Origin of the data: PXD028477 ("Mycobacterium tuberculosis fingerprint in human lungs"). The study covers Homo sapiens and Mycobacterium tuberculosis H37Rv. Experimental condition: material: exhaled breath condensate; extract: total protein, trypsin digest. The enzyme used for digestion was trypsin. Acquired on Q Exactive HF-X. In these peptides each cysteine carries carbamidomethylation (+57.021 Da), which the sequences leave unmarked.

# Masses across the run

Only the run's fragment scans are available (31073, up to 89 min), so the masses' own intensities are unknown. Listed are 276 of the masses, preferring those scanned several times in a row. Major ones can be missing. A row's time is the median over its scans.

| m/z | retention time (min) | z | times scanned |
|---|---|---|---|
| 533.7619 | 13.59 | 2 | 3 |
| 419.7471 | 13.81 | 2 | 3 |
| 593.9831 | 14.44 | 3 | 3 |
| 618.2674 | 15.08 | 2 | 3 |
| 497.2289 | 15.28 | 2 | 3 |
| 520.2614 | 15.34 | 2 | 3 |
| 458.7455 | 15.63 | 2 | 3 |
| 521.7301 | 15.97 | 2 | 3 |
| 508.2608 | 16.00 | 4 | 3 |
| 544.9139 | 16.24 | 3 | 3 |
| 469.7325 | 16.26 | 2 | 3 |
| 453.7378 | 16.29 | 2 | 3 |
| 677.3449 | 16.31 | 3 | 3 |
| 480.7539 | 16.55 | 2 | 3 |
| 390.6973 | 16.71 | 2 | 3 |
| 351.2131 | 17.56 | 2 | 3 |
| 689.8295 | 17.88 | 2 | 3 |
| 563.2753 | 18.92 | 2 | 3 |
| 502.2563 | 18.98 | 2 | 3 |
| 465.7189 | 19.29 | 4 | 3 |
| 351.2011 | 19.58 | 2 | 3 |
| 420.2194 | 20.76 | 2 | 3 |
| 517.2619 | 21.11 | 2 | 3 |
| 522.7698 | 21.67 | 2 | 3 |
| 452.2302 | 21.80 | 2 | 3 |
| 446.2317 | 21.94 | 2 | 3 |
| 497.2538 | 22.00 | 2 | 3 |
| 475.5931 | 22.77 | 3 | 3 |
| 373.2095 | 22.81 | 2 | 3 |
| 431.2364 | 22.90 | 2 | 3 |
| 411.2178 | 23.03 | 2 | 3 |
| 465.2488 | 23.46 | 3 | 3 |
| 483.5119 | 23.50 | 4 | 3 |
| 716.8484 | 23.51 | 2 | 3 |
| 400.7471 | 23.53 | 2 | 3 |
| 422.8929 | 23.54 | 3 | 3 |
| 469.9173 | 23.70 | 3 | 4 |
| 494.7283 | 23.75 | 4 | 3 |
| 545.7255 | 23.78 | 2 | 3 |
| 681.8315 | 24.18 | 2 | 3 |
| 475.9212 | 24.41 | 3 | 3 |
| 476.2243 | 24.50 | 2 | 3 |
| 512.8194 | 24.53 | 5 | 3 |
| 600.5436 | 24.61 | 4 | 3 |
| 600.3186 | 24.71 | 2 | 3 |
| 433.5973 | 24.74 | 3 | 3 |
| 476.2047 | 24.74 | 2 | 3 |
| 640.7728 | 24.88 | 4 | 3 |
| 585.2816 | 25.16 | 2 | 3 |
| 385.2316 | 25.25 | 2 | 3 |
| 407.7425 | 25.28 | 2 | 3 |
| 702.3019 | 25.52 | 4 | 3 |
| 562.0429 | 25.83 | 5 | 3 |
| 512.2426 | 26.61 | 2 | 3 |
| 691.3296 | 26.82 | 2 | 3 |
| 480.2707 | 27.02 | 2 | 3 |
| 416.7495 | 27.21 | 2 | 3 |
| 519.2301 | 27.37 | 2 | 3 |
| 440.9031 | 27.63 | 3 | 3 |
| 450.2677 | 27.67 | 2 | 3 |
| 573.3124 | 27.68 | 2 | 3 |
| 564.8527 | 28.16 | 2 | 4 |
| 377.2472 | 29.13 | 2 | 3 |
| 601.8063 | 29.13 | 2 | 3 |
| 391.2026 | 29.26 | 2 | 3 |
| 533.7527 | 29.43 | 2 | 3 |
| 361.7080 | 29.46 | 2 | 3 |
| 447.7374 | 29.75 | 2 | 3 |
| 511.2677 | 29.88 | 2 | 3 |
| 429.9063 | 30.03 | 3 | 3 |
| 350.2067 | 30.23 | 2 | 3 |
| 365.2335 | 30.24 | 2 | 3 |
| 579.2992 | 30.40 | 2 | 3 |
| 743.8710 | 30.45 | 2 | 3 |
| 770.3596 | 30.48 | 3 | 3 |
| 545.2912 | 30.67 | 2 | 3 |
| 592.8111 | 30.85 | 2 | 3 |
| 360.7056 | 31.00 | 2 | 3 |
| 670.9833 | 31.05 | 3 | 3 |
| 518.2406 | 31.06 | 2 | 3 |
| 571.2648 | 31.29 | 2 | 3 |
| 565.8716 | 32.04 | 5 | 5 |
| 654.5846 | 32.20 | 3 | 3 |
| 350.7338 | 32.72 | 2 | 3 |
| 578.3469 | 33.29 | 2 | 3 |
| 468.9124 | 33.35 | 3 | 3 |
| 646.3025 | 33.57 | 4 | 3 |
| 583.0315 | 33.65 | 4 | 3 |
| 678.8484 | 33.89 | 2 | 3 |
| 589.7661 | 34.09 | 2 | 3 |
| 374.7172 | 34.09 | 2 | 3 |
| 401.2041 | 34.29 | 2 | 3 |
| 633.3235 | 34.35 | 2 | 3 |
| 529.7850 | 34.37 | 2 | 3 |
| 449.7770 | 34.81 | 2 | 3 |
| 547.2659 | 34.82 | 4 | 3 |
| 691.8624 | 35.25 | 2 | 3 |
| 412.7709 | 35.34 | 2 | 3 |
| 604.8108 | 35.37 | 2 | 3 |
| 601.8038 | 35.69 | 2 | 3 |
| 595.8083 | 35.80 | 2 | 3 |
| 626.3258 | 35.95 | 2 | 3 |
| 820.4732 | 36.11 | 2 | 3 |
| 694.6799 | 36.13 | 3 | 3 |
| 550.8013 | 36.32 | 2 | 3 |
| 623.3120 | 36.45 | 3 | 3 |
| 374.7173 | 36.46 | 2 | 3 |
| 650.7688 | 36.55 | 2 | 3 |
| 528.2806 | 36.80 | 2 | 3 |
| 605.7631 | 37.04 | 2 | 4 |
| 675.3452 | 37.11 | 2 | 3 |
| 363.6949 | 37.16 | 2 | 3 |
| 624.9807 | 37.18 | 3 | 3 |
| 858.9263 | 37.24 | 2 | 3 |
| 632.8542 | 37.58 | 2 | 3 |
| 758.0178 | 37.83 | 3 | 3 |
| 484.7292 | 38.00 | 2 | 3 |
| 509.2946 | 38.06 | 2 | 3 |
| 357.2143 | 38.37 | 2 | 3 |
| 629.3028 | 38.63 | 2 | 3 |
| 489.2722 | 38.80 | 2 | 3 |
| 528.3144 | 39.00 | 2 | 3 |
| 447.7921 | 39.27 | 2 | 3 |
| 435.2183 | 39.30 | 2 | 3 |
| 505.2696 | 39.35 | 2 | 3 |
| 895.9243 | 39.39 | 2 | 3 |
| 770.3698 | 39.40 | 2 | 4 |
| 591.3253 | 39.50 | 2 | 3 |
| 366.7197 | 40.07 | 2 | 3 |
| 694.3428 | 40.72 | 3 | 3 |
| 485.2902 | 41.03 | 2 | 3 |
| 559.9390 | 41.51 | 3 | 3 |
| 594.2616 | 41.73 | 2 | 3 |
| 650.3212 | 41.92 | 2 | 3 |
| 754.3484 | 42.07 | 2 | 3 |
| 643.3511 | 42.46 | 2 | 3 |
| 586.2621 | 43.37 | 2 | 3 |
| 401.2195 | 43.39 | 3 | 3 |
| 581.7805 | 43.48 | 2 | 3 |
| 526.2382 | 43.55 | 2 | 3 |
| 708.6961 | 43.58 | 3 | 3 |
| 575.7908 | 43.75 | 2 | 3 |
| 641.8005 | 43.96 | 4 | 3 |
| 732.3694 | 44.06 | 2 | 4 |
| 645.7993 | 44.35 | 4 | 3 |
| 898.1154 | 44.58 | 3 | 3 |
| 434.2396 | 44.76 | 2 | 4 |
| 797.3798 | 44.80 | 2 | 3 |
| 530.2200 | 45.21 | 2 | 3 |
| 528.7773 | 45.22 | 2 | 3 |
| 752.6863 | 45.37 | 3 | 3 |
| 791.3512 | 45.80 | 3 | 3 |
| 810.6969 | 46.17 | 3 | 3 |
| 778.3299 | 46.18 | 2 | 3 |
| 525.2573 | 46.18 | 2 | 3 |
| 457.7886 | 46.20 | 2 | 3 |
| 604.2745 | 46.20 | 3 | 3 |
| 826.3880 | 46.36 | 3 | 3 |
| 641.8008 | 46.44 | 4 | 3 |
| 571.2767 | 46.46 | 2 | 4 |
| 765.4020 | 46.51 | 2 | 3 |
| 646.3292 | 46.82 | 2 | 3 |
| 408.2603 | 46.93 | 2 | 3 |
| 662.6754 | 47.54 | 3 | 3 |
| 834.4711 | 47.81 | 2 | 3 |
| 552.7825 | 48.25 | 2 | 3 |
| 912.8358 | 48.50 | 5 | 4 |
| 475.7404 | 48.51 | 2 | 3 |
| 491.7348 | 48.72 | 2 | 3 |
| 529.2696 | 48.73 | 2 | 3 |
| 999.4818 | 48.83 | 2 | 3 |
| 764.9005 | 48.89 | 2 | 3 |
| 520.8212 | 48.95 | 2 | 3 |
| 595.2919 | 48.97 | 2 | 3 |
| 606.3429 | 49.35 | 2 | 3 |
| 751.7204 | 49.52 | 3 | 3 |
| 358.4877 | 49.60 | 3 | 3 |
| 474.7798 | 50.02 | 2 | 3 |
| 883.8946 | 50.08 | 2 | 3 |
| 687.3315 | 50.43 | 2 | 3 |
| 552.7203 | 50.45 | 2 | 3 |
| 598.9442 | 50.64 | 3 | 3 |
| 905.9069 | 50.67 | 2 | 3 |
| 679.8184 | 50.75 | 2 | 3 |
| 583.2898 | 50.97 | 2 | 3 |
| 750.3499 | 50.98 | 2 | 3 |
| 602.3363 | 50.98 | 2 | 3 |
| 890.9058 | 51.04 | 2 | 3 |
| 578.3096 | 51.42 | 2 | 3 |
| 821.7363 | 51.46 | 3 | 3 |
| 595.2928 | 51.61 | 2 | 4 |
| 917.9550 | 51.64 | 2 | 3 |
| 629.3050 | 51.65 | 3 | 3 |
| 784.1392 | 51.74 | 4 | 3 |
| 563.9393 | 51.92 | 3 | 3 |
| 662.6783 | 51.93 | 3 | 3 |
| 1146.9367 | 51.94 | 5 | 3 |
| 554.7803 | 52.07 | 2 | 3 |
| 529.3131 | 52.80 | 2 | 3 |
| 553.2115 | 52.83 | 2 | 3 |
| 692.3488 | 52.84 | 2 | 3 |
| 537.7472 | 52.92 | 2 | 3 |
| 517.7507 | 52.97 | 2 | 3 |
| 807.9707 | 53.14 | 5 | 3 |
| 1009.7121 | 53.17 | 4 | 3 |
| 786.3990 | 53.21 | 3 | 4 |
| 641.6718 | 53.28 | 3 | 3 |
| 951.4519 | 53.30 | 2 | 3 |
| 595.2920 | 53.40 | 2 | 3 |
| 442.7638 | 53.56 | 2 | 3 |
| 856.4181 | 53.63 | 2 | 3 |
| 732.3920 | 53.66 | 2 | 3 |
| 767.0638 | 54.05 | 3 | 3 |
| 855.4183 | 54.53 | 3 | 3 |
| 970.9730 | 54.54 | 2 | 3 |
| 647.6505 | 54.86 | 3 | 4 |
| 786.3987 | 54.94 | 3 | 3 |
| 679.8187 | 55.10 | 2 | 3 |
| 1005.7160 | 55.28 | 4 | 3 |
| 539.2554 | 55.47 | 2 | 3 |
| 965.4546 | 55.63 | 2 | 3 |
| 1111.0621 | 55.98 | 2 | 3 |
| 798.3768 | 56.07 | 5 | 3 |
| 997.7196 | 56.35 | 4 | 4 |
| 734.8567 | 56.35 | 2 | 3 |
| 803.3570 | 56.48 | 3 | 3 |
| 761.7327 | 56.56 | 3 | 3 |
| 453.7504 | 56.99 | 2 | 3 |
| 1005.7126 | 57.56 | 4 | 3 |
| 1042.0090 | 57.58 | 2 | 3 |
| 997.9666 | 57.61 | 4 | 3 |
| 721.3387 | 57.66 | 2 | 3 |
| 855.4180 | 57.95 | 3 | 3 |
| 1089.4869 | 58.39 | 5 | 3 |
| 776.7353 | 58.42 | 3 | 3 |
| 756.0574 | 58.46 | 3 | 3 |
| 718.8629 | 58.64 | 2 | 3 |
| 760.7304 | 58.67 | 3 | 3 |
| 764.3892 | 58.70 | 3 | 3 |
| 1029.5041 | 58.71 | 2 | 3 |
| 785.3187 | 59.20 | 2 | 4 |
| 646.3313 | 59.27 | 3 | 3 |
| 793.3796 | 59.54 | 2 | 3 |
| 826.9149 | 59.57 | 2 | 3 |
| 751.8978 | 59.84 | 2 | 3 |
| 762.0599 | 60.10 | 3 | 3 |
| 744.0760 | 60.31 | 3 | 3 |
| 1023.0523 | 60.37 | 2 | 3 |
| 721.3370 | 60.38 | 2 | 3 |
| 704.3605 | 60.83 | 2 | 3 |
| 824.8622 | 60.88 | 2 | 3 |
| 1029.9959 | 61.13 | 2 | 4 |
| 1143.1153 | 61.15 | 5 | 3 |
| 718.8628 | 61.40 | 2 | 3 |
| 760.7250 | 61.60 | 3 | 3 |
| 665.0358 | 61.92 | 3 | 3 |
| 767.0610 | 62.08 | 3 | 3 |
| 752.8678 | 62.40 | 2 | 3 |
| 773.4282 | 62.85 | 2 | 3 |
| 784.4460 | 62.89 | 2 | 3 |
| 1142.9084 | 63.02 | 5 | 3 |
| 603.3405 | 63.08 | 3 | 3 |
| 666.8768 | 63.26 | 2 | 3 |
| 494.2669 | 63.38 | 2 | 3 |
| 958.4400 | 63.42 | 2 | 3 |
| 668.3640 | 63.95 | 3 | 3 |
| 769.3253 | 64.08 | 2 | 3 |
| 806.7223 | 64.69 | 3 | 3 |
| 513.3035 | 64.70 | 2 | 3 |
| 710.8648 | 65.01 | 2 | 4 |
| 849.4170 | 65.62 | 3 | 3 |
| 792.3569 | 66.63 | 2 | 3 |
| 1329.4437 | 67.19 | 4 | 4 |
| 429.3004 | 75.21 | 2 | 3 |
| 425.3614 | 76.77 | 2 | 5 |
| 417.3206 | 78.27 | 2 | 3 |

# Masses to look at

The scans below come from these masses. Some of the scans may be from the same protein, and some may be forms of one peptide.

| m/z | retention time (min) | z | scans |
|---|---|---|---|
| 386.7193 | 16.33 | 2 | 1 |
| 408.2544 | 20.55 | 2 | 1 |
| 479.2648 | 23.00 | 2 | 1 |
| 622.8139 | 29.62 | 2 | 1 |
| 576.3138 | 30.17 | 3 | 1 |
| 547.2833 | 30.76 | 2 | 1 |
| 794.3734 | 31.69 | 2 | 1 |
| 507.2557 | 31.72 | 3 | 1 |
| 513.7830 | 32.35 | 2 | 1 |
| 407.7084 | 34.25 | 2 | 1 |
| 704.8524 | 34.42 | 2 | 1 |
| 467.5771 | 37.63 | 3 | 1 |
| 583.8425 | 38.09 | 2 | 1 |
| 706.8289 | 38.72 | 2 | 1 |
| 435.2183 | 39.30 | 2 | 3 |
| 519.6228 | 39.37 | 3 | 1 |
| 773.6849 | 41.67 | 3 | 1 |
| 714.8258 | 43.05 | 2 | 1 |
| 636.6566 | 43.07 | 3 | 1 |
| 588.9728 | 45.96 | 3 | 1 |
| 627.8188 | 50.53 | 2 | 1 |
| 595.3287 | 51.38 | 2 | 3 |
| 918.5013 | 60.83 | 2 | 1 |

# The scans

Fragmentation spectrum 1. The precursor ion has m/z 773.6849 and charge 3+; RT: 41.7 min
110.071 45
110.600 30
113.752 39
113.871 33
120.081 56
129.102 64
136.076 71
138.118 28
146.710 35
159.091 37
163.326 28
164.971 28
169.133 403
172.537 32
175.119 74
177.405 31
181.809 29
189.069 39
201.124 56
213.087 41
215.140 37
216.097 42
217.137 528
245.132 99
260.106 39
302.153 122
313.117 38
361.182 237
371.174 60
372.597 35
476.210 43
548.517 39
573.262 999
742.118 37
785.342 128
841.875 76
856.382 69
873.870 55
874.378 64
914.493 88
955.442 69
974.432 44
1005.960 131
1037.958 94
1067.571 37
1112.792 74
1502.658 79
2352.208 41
Peak annotations:
- 175.119: y1 +R
- 361.182: y3 +GE
- 476.210: y4 +N[Deamidated]
- 573.262: y5 +P
- 785.342: y7 +PD
- 856.382: y8 +A
- 955.442: y9 +V
- 873.870: y16++
- 1037.958: y20++
- 245.132: b2 +IM
- 302.153: b3 +G
- 841.875: y16-CH4SO++
- 1005.960: y20-CH4SO++
- 217.137: a2
- 189.069: internal MG
- 201.124: internal SI
- 213.087: internal PD
- 215.140: internal IT
- 216.097: internal GAS
- 260.106: internal MGA
- 110.071: Imm-H
- 120.081: Imm-F
- 874.378: y16++ iso1
Ranked matches: {"IMGASITSDGFHM[Oxidation]VAPDPN[Deamidated]GER": "strong, 90%"}

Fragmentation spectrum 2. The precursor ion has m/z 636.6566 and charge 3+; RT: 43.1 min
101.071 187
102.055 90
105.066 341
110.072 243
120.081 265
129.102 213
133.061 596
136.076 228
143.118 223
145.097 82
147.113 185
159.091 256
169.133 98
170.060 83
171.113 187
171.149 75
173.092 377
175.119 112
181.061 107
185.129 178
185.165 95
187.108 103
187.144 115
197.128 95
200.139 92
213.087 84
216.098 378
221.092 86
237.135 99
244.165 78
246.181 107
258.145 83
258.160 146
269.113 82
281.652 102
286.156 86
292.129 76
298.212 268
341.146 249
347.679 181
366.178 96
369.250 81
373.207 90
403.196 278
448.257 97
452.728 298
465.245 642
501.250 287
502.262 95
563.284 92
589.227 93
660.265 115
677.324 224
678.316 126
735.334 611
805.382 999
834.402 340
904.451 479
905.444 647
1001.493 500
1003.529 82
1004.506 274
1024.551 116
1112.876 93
Peak annotations:
- 147.113: y1 +K
- 246.181: y2 +V
- 448.257: y4 +AM
- 563.284: y5 +D
- 678.316: y6 +D
- 735.334: y7 +G
- 834.402: y8 +V
- 905.444: y9 +A
- 1004.506: y10 +V
- 237.135: b2 +HV
- 366.178: b3 +E
- 465.245: b4 +V
- 281.652: b5++ +P
- 677.324: b6 +D
- 805.382: b7 +Q
- 403.196: b7++
- 904.451: b8 +V
- 452.728: b8++
- 1003.529: b9 +V
- 502.262: b9++
- 129.102: y1-H2O
- 143.118: internal VA-CO
- 169.133: internal VP-CO
- 171.113: internal VA
- 197.128: internal VP
- 213.087: internal PD
- 341.146: internal PDQ
- 369.250: internal VVAV
- 101.071: Imm-Q
- 102.055: Imm-E
- 110.072: Imm-H
Ranked matches: {"HVEVPDQVVAVGDDAMVK": "very strong, 99%"}

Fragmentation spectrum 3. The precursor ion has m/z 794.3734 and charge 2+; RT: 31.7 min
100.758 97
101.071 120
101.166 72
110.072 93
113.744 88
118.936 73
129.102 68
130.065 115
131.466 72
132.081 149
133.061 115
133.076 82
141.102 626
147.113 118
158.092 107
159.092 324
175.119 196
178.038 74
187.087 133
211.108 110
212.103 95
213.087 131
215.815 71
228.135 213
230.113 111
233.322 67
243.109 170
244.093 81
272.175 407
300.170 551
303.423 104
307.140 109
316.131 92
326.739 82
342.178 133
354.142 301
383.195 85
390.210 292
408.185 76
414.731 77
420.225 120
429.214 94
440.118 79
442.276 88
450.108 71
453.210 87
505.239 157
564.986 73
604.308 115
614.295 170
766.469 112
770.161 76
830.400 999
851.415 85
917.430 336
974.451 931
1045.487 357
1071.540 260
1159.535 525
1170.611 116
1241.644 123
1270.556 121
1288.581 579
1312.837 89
Peak annotations:
- 175.119: y1 +R
- 390.210: y3 +TN
- 505.239: y4 +D
- 604.308: y5 +V
- 830.400: y7 +PE
- 917.430: y8 +S
- 974.451: y9 +G
- 1045.487: y10 +A
- 1159.535: y11 +N
- 1288.581: y12 +E
- 300.170: b2 +LW
- 429.214: b3 +E
- 614.295: b5 +NA
- 158.092: y1-NH3
- 1270.556: y12-H2O
- 272.175: a2
- 243.109: internal NAG
- 244.093: internal EN
- 316.131: internal WE
- 159.092: Imm-W
Ranked matches: {"LWENAGSPEVDTNR": "very strong, 99%"}

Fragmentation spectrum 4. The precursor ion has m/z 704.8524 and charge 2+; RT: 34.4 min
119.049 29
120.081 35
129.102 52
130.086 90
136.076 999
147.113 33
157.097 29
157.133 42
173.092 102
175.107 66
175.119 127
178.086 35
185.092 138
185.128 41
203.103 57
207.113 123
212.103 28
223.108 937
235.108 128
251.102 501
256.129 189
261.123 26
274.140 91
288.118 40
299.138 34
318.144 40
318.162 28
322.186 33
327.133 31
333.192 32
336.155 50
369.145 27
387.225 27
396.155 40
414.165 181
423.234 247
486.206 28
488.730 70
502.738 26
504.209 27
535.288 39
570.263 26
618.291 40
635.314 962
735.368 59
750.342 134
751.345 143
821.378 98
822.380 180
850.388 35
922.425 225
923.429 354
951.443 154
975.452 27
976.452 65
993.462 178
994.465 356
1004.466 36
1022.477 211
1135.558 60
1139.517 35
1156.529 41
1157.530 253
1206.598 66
Peak annotations:
- 147.113: y1 +K
- 333.192: y2 +W
- 535.288: y4 +TT
- 735.368: y6 +AE
- 850.388: y7 +D
- 951.443: y8 +T
- 1022.477: y9 +A
- 1135.558: y10 +L
- 1206.598: y11 +A
- 203.103: b2 +TT
- 274.140: b3 +A
- 387.225: b4 +L
- 129.102: y1-H2O
- 130.086: y1-NH3
- 1004.466: y9-H2O
- 502.738: y9-H2O++
- 185.092: b2-H2O
- 256.129: b3-H2O
- 175.107: a2
Ranked matches: {"TTALATDAETTWK": "very strong, 99%"}

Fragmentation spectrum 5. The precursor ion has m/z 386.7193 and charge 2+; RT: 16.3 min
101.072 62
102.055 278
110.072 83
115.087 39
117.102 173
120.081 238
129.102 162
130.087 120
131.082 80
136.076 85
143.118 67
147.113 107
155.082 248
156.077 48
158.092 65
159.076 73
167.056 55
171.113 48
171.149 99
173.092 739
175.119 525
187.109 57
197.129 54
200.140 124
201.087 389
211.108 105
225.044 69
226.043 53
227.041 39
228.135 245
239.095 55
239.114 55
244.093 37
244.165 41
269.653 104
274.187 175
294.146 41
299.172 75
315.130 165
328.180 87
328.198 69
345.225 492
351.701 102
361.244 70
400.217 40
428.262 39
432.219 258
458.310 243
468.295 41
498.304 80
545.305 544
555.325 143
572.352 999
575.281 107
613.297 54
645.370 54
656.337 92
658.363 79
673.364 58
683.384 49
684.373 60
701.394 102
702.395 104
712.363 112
Peak annotations:
- 175.119: y1 +R
- 274.187: y2 +V
- 345.225: y3 +A
- 458.310: y4 +I
- 572.352: y5 +N
- 701.394: y6 +E
- 201.087: b2 +AE
- 315.130: b3 +N
- 158.092: y1-NH3
- 328.198: y3-NH3
- 555.325: y5-NH3
- 683.384: y6-H2O
- 684.373: y6-NH3
- 173.092: a2
- 143.118: internal AV-CO
- 171.113: internal AV
- 200.140: internal NI-CO
- 228.135: internal NI
- 244.093: internal EN
- 299.172: internal NIA
- 102.055: Imm-E
Ranked matches: {"AENIAVR": "very strong, 99%"}

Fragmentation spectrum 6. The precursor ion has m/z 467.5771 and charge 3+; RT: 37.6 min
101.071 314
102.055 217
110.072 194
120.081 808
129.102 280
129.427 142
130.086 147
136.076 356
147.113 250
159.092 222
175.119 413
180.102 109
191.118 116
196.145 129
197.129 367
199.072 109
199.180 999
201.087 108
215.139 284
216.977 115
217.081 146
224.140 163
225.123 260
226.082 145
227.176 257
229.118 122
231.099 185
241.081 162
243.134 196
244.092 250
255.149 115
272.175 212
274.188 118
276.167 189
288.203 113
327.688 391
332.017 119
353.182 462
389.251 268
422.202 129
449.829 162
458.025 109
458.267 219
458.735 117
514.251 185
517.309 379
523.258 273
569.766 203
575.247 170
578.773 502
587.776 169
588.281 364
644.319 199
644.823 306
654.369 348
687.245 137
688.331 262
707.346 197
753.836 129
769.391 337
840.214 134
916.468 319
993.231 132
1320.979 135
Peak annotations:
- 175.119: y1 +R
- 276.167: y2 +T
- 389.251: y3 +L
- 517.309: y4 +Q
- 654.369: y5 +H
- 327.688: y5++
- 769.391: y6 +D
- 916.468: y7 +F
- 458.735: y7++
- 523.258: y8++ +E
- 587.776: y9++ +E
- 644.319: y10++ +L
- 227.176: b2 +LL
- 514.251: y8-H2O++
- 578.773: y9-H2O++
- 199.180: a2
- 197.129: internal LT-H2O
- 215.139: internal LT
- 225.123: internal LE-H2O
- 243.134: internal LE
- 101.071: Imm-Q
- 102.055: Imm-E
- 110.072: Imm-H
- 120.081: Imm-F
- 644.823: y10++ iso1
Ranked matches: {"LLEEFDHQLTR": "very strong, 99%"}

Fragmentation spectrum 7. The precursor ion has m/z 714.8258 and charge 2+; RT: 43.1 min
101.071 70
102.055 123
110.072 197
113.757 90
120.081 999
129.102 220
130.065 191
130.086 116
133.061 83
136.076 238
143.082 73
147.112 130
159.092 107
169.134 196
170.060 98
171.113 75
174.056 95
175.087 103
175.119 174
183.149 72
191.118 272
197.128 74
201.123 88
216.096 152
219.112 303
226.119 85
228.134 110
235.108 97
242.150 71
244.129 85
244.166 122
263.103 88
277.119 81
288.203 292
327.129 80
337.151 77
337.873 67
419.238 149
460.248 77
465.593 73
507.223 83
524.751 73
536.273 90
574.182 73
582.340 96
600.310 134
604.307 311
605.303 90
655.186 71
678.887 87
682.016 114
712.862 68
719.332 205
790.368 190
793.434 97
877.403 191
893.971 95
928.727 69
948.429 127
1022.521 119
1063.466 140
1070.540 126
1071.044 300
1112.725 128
Peak annotations:
- 175.119: y1 +R
- 288.203: y2 +L
- 460.248: y4 +GD
- 604.307: y6 +GS
- 719.332: y7 +D
- 790.368: y8 +A
- 877.403: y9 +S
- 948.429: y10 +A
- 1063.466: y11 +D
- 219.112: b2 +AF
- 191.118: a2
- 120.081: Imm-F
Ranked matches: {"AFFDASADGSGDLR": "very strong, 99%"}

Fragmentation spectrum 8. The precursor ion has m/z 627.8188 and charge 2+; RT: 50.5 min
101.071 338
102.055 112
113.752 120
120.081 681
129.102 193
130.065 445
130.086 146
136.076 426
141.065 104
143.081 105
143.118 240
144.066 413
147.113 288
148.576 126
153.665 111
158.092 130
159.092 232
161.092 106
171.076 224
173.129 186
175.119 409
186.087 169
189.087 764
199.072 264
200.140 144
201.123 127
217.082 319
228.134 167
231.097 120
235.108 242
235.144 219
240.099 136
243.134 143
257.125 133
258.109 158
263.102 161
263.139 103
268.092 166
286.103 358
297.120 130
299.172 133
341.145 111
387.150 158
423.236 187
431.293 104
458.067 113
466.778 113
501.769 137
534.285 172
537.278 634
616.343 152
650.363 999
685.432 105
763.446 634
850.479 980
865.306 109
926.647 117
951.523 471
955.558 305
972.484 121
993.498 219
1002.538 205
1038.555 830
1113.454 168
Peak annotations:
- 175.119: y1 +R
- 423.236: y3 +FT
- 537.278: y4 +N
- 650.363: y5 +L
- 763.446: y6 +L
- 850.479: y7 +S
- 951.523: y8 +T
- 1038.555: y9 +S
- 217.082: b2 +DT
- 158.092: y1-NH3
- 199.072: b2-H2O
- 286.103: b3-H2O
- 387.150: b4-H2O
- 189.087: a2
- 173.129: internal SL-CO
- 200.140: internal LN-CO
- 201.123: internal SL
- 228.134: internal LN
- 120.081: Imm-F
Ranked matches: {"DTSTSLLNFTR": "very strong, 99%"}

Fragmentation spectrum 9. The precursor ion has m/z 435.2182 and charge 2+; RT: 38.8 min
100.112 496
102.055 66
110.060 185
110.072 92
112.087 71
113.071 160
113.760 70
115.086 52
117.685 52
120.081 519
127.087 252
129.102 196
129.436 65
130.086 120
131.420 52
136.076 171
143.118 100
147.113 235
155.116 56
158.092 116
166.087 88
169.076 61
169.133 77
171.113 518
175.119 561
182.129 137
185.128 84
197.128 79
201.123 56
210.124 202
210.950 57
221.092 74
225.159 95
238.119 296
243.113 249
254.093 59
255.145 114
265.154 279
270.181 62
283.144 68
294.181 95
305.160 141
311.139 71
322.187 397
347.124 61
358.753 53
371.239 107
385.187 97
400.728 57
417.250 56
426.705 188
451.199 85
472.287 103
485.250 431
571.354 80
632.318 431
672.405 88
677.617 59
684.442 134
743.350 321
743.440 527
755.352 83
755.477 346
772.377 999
Peak annotations: nothing assigned
Ranked matches: none found

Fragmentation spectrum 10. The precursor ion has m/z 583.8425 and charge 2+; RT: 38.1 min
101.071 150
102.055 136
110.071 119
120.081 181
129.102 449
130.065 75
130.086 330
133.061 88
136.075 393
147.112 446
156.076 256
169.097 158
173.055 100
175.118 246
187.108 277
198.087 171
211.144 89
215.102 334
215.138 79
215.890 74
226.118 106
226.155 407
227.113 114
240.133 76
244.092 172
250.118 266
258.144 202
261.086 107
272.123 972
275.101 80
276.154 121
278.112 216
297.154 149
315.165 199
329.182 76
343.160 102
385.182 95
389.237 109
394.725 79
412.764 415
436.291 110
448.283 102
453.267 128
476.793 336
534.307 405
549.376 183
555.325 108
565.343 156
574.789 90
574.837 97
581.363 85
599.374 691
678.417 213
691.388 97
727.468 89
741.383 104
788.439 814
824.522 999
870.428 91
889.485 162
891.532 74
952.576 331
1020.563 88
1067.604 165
Peak annotations:
- 147.112: y1 +K
- 276.154: y2 +E
- 389.237: y3 +L
- 599.374: y5 +PL
- 727.468: y6 +K
- 824.522: y7 +P
- 412.764: y7++
- 448.283: y8++ +A
- 952.576: y9 +G
- 476.793: y9++
- 1067.604: y10 +D
- 534.307: y10++
- 215.102: b2 +VD
- 272.123: b3 +G
- 343.160: b4 +A
- 891.532: b9
- 1020.563: b10 +E
- 129.102: y1-H2O
- 130.086: y1-NH3
- 258.144: y2-H2O
- 581.363: y5-H2O
- 187.108: a2
- 315.165: a4
- 574.837: precursor-H2O++
- 169.097: internal AP
- 173.055: internal DG
- 211.144: internal PL
- 226.118: internal GAP
- 226.155: internal PK
- 244.092: internal DGA
- 436.291: internal PKPL
- 453.267: internal PLLE
- 549.376: internal PKPLL
- 678.417: internal PKPLLE
- 102.055: Imm-E
Ranked matches: {"VDGAPKPLLEK": "very strong, 99%"}

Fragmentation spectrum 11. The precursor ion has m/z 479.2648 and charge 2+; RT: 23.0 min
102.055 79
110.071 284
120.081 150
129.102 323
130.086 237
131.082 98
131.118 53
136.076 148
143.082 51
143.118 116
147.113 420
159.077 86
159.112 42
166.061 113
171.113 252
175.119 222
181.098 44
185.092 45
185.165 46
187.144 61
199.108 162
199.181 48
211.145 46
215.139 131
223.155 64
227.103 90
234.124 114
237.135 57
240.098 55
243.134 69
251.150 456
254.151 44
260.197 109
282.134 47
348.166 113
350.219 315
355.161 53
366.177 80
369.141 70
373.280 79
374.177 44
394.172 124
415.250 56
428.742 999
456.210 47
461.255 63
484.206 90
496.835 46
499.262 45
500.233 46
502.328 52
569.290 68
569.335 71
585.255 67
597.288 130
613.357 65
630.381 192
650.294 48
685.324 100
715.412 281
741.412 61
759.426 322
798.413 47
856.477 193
Peak annotations:
- 147.113: y1 +K
- 260.197: y2 +I
- 373.280: y3 +L
- 502.328: y4 +E
- 630.381: y5 +Q
- 759.426: y6 +E
- 856.477: y7 +P
- 428.742: y7++
- 199.108: b2 +TP
- 456.210: b4 +EQ
- 585.255: b5 +E
- 129.102: y1-H2O
- 130.086: y1-NH3
- 613.357: y5-NH3
- 741.412: y6-H2O
- 181.098: b2-H2O
- 171.113: a2
- 355.161: internal PEQ
- 484.206: internal PEQE
- 500.233: internal EQEL
- 597.288: internal PEQEL
- 102.055: Imm-E
Ranked matches: {"TPEQELIK": "very strong, 99%"}

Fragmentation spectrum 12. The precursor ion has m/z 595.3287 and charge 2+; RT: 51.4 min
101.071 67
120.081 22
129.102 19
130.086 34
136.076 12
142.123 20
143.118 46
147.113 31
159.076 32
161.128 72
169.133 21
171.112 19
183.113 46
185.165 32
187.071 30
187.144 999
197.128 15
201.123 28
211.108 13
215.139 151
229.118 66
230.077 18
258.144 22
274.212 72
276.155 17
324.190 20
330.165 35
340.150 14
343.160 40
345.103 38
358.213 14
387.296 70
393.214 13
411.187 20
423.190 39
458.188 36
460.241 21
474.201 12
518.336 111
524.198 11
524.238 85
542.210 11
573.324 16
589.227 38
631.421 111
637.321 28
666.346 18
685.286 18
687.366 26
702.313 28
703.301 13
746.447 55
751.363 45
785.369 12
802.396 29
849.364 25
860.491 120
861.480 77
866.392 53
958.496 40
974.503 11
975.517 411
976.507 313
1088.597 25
Peak annotations: nothing assigned
Ranked matches: unidentified

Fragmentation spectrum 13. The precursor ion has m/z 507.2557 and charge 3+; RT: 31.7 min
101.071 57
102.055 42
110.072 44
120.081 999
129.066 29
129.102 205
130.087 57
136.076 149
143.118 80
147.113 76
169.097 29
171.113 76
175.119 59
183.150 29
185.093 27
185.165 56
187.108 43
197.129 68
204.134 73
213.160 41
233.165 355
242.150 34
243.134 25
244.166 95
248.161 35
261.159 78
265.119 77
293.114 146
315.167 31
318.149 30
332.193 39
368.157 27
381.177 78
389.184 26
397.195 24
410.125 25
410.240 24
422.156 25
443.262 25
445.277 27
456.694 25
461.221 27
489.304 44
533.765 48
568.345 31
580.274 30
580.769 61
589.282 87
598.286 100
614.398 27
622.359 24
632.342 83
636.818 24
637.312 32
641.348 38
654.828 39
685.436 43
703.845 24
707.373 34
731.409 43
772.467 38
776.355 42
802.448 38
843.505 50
Peak annotations: nothing assigned
Ranked matches: no peptide assigned

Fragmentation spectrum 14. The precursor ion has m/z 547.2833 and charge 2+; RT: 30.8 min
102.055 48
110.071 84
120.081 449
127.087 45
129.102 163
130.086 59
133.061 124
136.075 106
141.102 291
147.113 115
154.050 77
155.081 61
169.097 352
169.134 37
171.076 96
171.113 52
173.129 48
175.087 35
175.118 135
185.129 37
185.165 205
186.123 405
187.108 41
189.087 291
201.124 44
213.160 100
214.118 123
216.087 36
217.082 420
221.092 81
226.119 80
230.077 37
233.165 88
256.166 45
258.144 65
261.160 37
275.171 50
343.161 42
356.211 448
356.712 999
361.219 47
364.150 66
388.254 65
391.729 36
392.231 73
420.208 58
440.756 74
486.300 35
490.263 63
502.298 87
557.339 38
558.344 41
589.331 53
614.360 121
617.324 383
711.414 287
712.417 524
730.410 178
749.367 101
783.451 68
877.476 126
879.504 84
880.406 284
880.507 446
Peak annotations:
- 147.113: y1 +K
- 275.171: y2 +Q
- 388.254: y3 +L
- 502.298: y4 +N
- 617.324: y5 +N[Deamidated]
- 730.410: y6 +L
- 877.476: y7 +F
- 217.082: b2 +SE
- 364.150: b3 +F
- 129.102: y1-H2O
- 130.086: y1-NH3
- 258.144: y2-NH3
- 189.087: a2
- 343.161: internal LN[Deamidated]N
- 102.055: Imm-E
- 120.081: Imm-F
Ranked matches: {"SEFLN[Deamidated]NLQK": "strong, 85%"}

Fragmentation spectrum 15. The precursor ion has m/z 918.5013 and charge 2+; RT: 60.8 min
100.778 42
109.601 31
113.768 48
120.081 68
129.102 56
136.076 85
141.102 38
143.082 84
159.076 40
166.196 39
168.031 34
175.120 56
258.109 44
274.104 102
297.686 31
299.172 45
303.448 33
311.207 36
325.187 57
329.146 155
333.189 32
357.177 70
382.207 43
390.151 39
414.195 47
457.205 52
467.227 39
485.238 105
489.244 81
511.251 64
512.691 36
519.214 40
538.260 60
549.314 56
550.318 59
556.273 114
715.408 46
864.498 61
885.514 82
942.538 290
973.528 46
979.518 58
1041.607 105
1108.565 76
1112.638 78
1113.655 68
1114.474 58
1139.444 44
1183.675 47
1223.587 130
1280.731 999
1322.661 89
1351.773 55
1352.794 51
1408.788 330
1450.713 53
Peak annotations:
- 175.120: y1 +R
- 489.244: y5
- 715.408: y7 +LL
- 885.514: y9 +GL
- 942.538: y10 +G
- 1041.607: y11 +V
- 1112.638: y12 +A
- 1183.675: y13 +A
- 1280.731: y14 +P
- 1351.773: y15 +A
- 1408.788: y16 +G
- 143.082: b2 +AA
- 329.146: b4 +AD
- 485.238: b6 +VG
- 556.273: b7 +A
- 467.227: b6-H2O
- 538.260: b7-H2O
- 258.109: internal AAD
- 299.172: internal AAVG
- 325.187: internal VGAP
- 357.177: internal AADV
Ranked matches: {"AAADVGAPAAVGGLLLGGAER": "very strong, 99%"}

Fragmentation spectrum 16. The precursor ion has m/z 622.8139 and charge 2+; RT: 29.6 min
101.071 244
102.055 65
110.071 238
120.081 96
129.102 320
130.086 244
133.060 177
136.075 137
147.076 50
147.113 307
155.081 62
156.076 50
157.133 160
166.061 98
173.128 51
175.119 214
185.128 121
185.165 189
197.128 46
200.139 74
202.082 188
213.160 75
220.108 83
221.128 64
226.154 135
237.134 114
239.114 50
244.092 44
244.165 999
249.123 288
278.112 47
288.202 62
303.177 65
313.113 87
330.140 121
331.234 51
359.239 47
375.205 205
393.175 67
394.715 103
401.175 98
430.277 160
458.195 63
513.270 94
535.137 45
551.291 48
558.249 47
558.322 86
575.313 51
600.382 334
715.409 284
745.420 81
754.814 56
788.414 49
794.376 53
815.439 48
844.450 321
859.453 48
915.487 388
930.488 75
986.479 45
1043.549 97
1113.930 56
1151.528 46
Peak annotations:
- 175.119: y1 +R
- 288.202: y2 +L
- 359.239: y3 +A
- 430.277: y4 +A
- 600.382: y6 +GI
- 715.409: y7 +N[Deamidated]
- 844.450: y8 +E
- 915.487: y9 +A
- 1043.549: y10 +Q
- 202.082: b2 +SN
- 330.140: b3 +Q
- 401.175: b4 +A
- 513.270: y10-H2O++
- 313.113: b3-NH3
- 101.071: Imm-Q
- 102.055: Imm-E
Ranked matches: {"SNQAEN[Deamidated]GIAALR": "very strong, 99%"}

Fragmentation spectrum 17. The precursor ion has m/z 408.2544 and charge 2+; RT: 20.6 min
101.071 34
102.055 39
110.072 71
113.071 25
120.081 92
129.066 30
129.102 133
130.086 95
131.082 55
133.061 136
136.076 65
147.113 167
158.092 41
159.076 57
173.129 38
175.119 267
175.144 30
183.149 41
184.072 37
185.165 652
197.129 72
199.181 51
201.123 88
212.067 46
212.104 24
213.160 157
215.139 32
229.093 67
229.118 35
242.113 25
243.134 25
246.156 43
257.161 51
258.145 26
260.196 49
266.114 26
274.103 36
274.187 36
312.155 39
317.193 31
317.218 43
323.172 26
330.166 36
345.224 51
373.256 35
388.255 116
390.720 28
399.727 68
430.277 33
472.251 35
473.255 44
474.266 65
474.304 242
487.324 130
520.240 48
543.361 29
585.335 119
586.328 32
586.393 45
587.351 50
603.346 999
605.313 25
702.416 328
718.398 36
Peak annotations:
- 175.119: y1 +R
- 274.187: y2 +V
- 373.256: y3 +V
- 474.304: y4 +T
- 603.346: y5 +E
- 702.416: y6 +V
- 213.160: b2 +IV
- 158.092: y1-NH3
- 257.161: y2-NH3
- 585.335: y5-H2O
- 185.165: a2
- 173.129: internal TV-CO
- 201.123: internal TV
- 229.118: internal VE
- 312.155: internal VET-H2O
- 330.166: internal VET
- 102.055: Imm-E
Ranked matches: {"IVETVVR": "strong, 95%"}

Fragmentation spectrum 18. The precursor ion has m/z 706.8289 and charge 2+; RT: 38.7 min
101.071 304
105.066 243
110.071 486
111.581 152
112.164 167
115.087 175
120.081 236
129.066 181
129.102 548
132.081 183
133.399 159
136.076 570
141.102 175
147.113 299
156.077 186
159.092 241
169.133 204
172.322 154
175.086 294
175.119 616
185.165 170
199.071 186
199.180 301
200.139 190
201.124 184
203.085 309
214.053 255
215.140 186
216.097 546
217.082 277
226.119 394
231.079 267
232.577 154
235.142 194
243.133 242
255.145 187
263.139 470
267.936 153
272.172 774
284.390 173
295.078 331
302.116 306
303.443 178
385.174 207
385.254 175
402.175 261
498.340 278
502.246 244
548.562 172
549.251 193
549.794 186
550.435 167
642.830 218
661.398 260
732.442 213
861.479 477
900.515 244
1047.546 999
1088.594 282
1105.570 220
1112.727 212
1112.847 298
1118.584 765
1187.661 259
Peak annotations:
- 175.119: y1 +R
- 272.172: y2 +P
- 385.254: y3 +L
- 498.340: y4 +L
- 661.398: y5 +Y
- 732.442: y6 +A
- 861.479: y7 +E
- 1047.546: y9 +GE
- 1118.584: y10 +A
- 295.078: b2 +M[Oxidation]M[Oxidation]
- 255.145: y2-NH3
- 231.079: b2-CH4SO
- 302.116: b3-CH4SO
- 136.076: Imm-Y
Ranked matches: {"M[Oxidation]M[Oxidation]AGEEAYLLPR": "very strong, 99%"}

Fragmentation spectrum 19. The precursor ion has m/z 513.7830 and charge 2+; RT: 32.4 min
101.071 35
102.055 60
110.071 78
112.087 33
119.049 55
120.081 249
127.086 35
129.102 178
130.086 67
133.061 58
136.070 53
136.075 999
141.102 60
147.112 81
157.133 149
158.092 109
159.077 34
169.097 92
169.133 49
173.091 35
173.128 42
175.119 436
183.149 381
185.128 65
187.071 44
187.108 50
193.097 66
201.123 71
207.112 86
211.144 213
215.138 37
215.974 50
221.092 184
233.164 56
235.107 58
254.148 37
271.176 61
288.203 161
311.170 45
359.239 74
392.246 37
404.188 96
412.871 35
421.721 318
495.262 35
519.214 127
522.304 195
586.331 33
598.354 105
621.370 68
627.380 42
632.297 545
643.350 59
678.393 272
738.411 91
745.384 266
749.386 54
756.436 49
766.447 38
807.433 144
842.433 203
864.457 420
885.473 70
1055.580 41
Peak annotations:
- 175.119: y1 +R
- 404.188: y3 +ND
- 519.214: y4 +D
- 632.297: y5 +L
- 745.384: y6 +L
- 842.433: y7 +P
- 421.721: y7++
- 185.128: b2 +LA
- 158.092: y1-NH3
- 157.133: a2
- 112.087: Imm-R-NH3
Ranked matches: {"LAPLLDNDR": "strong, 95%"}
Probable co-eluting peptide: LSALGPGGLSR, charge 2, m/z 514.30; its peaks: b2 201.123, y6 586.331, y7 643.350, y8 756.436, b9 766.447

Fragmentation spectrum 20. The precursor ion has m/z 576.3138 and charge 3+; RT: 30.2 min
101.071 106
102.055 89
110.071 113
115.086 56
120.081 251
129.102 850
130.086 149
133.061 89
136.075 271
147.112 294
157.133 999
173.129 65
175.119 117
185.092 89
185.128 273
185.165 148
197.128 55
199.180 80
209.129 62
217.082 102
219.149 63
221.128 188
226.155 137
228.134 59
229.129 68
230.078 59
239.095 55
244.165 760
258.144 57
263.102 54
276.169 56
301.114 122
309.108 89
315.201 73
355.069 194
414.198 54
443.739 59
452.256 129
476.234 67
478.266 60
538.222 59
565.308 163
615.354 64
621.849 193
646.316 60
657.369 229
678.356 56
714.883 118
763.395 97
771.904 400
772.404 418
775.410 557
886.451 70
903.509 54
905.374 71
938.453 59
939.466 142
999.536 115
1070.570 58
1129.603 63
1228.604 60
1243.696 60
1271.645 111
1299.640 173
Peak annotations:
- 147.112: y1 +K
- 244.165: y2 +P
- 315.201: y3 +A
- 478.266: y4 +Y
- 1129.603: y11
- 565.308: y11++
- 621.849: y12++ +L
- 657.369: y13++ +A
- 714.883: y14++ +N[Deamidated]
- 771.904: y15++ +N
- 185.128: b2 +AI
- 414.198: b4 +NN[Deamidated]
- 129.102: y1-H2O
- 130.086: y1-NH3
- 226.155: y2-H2O
- 763.395: y15-NH3++
- 157.133: a2
- 228.134: internal IN
- 230.078: internal NN[Deamidated]
- 301.114: internal NN[Deamidated]A
- 136.075: Imm-Y
- 772.404: y15++ iso1
Ranked matches: {"AINN[Deamidated]ALGGNRPAVYAPK": "strong, 95%"}

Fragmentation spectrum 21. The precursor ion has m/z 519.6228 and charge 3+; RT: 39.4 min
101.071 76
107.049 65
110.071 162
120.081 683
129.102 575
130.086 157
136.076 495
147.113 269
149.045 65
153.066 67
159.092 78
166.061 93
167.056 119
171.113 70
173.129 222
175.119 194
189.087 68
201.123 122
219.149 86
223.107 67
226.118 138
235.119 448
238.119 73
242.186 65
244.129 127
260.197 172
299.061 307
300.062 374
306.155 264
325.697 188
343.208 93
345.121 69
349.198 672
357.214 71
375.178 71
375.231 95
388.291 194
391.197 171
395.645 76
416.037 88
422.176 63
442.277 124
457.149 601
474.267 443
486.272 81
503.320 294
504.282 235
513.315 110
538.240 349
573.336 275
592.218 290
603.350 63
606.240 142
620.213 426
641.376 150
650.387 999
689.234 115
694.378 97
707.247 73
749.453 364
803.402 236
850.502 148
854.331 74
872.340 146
Peak annotations:
- 175.119: y1 +R
- 343.208: y3 +AP
- 442.277: y4 +V
- 513.315: y5 +A
- 641.376: y7 +GA
- 803.402: b7
- 136.076: Imm-Y
Ranked matches: {"TRPYLGDLGAAVAPR": "moderate, 80%"}

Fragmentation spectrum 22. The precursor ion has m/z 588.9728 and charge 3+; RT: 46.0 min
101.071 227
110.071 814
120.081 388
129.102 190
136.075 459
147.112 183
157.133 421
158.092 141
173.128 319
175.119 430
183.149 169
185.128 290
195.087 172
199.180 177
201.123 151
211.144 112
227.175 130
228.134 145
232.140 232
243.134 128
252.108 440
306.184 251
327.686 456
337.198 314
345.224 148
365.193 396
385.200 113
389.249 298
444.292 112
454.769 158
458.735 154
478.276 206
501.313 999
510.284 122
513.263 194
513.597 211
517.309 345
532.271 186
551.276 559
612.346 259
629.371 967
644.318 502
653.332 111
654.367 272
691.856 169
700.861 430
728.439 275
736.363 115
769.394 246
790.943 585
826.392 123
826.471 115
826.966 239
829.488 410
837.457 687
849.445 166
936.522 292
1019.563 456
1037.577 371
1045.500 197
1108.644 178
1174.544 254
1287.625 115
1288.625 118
Compared with scan 6, this peptide measures about 364.19 Da heavier. Recurring here: scan 6's y1, y3, y4, y5, y5++, y6, y7++ and y10++.
Peak annotations:
- 175.119: y1 +R
- 389.249: y3 +LT
- 517.309: y4 +Q
- 654.367: y5 +H
- 327.686: y5++
- 769.394: y6 +D
- 385.200: y6++
- 458.735: y7++ +F
- 1045.500: y8 +E
- 1174.544: y9 +E
- 1287.625: y10 +L
- 644.318: y10++
- 700.861: y11++ +L
- 513.263: y12+++ +H
- 532.271: y13+++ +G
- 551.276: y14+++ +G
- 228.134: b3 +IGG
- 365.193: b4 +H
- 478.276: b5 +L
- 849.445: b8 +LEE
- 158.092: y1-NH3
- 691.856: y11-H2O++
- 736.363: b13-H2O++
- 337.198: a4
- 252.108: internal GGH
- 101.071: Imm-Q
- 110.071: Imm-H
- 120.081: Imm-F
- 513.597: y12+++ iso1
- 1288.625: y10 iso1
Ranked matches: {"IGGHLLEEFDHQLTR": "very strong, 99%"}
Probable co-eluting peptide: LAGLRPNDVTVQGVLGR, charge 3, m/z 589.01; its peaks: b2 185.128, y2 232.140, y3 345.224, y4 444.292, y5 501.313, y6 629.371, y7 728.439, y8 829.488, b8 837.457, b9 936.522, b10 1037.577

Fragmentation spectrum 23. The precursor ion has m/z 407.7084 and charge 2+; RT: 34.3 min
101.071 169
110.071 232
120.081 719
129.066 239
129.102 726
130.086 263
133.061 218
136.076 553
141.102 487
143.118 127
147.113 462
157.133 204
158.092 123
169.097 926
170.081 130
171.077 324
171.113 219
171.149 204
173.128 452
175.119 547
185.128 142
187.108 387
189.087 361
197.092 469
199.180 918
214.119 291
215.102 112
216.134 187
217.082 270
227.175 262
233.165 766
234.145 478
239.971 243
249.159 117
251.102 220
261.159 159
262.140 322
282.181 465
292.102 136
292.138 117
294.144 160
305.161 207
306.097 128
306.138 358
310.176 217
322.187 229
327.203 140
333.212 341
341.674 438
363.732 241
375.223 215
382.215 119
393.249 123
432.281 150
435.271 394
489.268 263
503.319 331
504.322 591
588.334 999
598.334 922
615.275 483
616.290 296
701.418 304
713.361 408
Peak annotations: nothing assigned
Ranked matches: not identified

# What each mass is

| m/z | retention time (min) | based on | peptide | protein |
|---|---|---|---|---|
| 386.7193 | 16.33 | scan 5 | AENIAVR | Alpha/beta hydrolase (O05294) |
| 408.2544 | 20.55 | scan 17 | IVETVVR | rpsJ |
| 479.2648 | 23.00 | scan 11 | TPEQELIK | hsaF |
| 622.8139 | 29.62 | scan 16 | SNQAEN[Deamidated]GIAALR | ftsZ |
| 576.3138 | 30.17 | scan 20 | AINN[Deamidated]ALGGNRPAVYAPK | kasB |
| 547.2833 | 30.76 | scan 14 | SEFLN[Deamidated]NLQK | rpsA |
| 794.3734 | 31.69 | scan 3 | LWENAGSPEVDTNR | kasB |
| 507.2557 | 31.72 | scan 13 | unknown | - |
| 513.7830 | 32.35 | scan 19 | LAPLLDNDR | treS |
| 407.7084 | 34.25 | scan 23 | unknown | - |
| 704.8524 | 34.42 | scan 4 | TTALATDAETTWK | kasB |
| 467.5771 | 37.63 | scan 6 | LLEEFDHQLTR | kasB |
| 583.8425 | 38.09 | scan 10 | VDGAPKPLLEK | rplL |
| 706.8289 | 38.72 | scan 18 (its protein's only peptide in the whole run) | M[Oxidation]M[Oxidation]AGEEAYLLPR | Rv2206 (rests on one peptide) |
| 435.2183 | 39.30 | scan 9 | unknown | - |
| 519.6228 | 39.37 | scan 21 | TRPYLGDLGAAVAPR (uncertain) | ansA, if the peptide is right |
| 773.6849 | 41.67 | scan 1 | IMGASITSDGFHM[Oxidation]VAPDPN[Deamidated]GER | kasB |
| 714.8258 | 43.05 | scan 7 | AFFDASADGSGDLR | treS |
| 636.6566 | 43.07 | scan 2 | HVEVPDQVVAVGDDAMVK | rpsA |
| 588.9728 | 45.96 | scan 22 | IGGHLLEEFDHQLTR | kasB |
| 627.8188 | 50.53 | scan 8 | DTSTSLLNFTR | treS |
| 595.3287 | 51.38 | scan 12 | unknown | - |
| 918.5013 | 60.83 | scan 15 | AAADVGAPAAVGGLLLGGAER | pcd |

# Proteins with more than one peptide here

- Scans 1, 3, 4, 6, 20 and 22: 6 peptides of 3-oxoacyl-[acyl-carrier-protein] synthase 2 (kasB, P9WQD7, Mycobacterium tuberculosis). These scans cover residues 21-33, 59-73, 93-106, 265-286 and 325-341 of its 417 residues.
- Scans 2 and 14: 2 peptides of Small ribosomal subunit protein bS1 (rpsA, P9WH43, Mycobacterium tuberculosis). These scans cover residues 200-208 and 330-347 of its 481 residues.
- Scans 7, 8 and 19: 3 peptides of Trehalose synthase/amylase TreS (treS, P9WQ19, Mycobacterium tuberculosis). These scans cover residues 56-69, 385-393 and 476-486 of its 601 residues.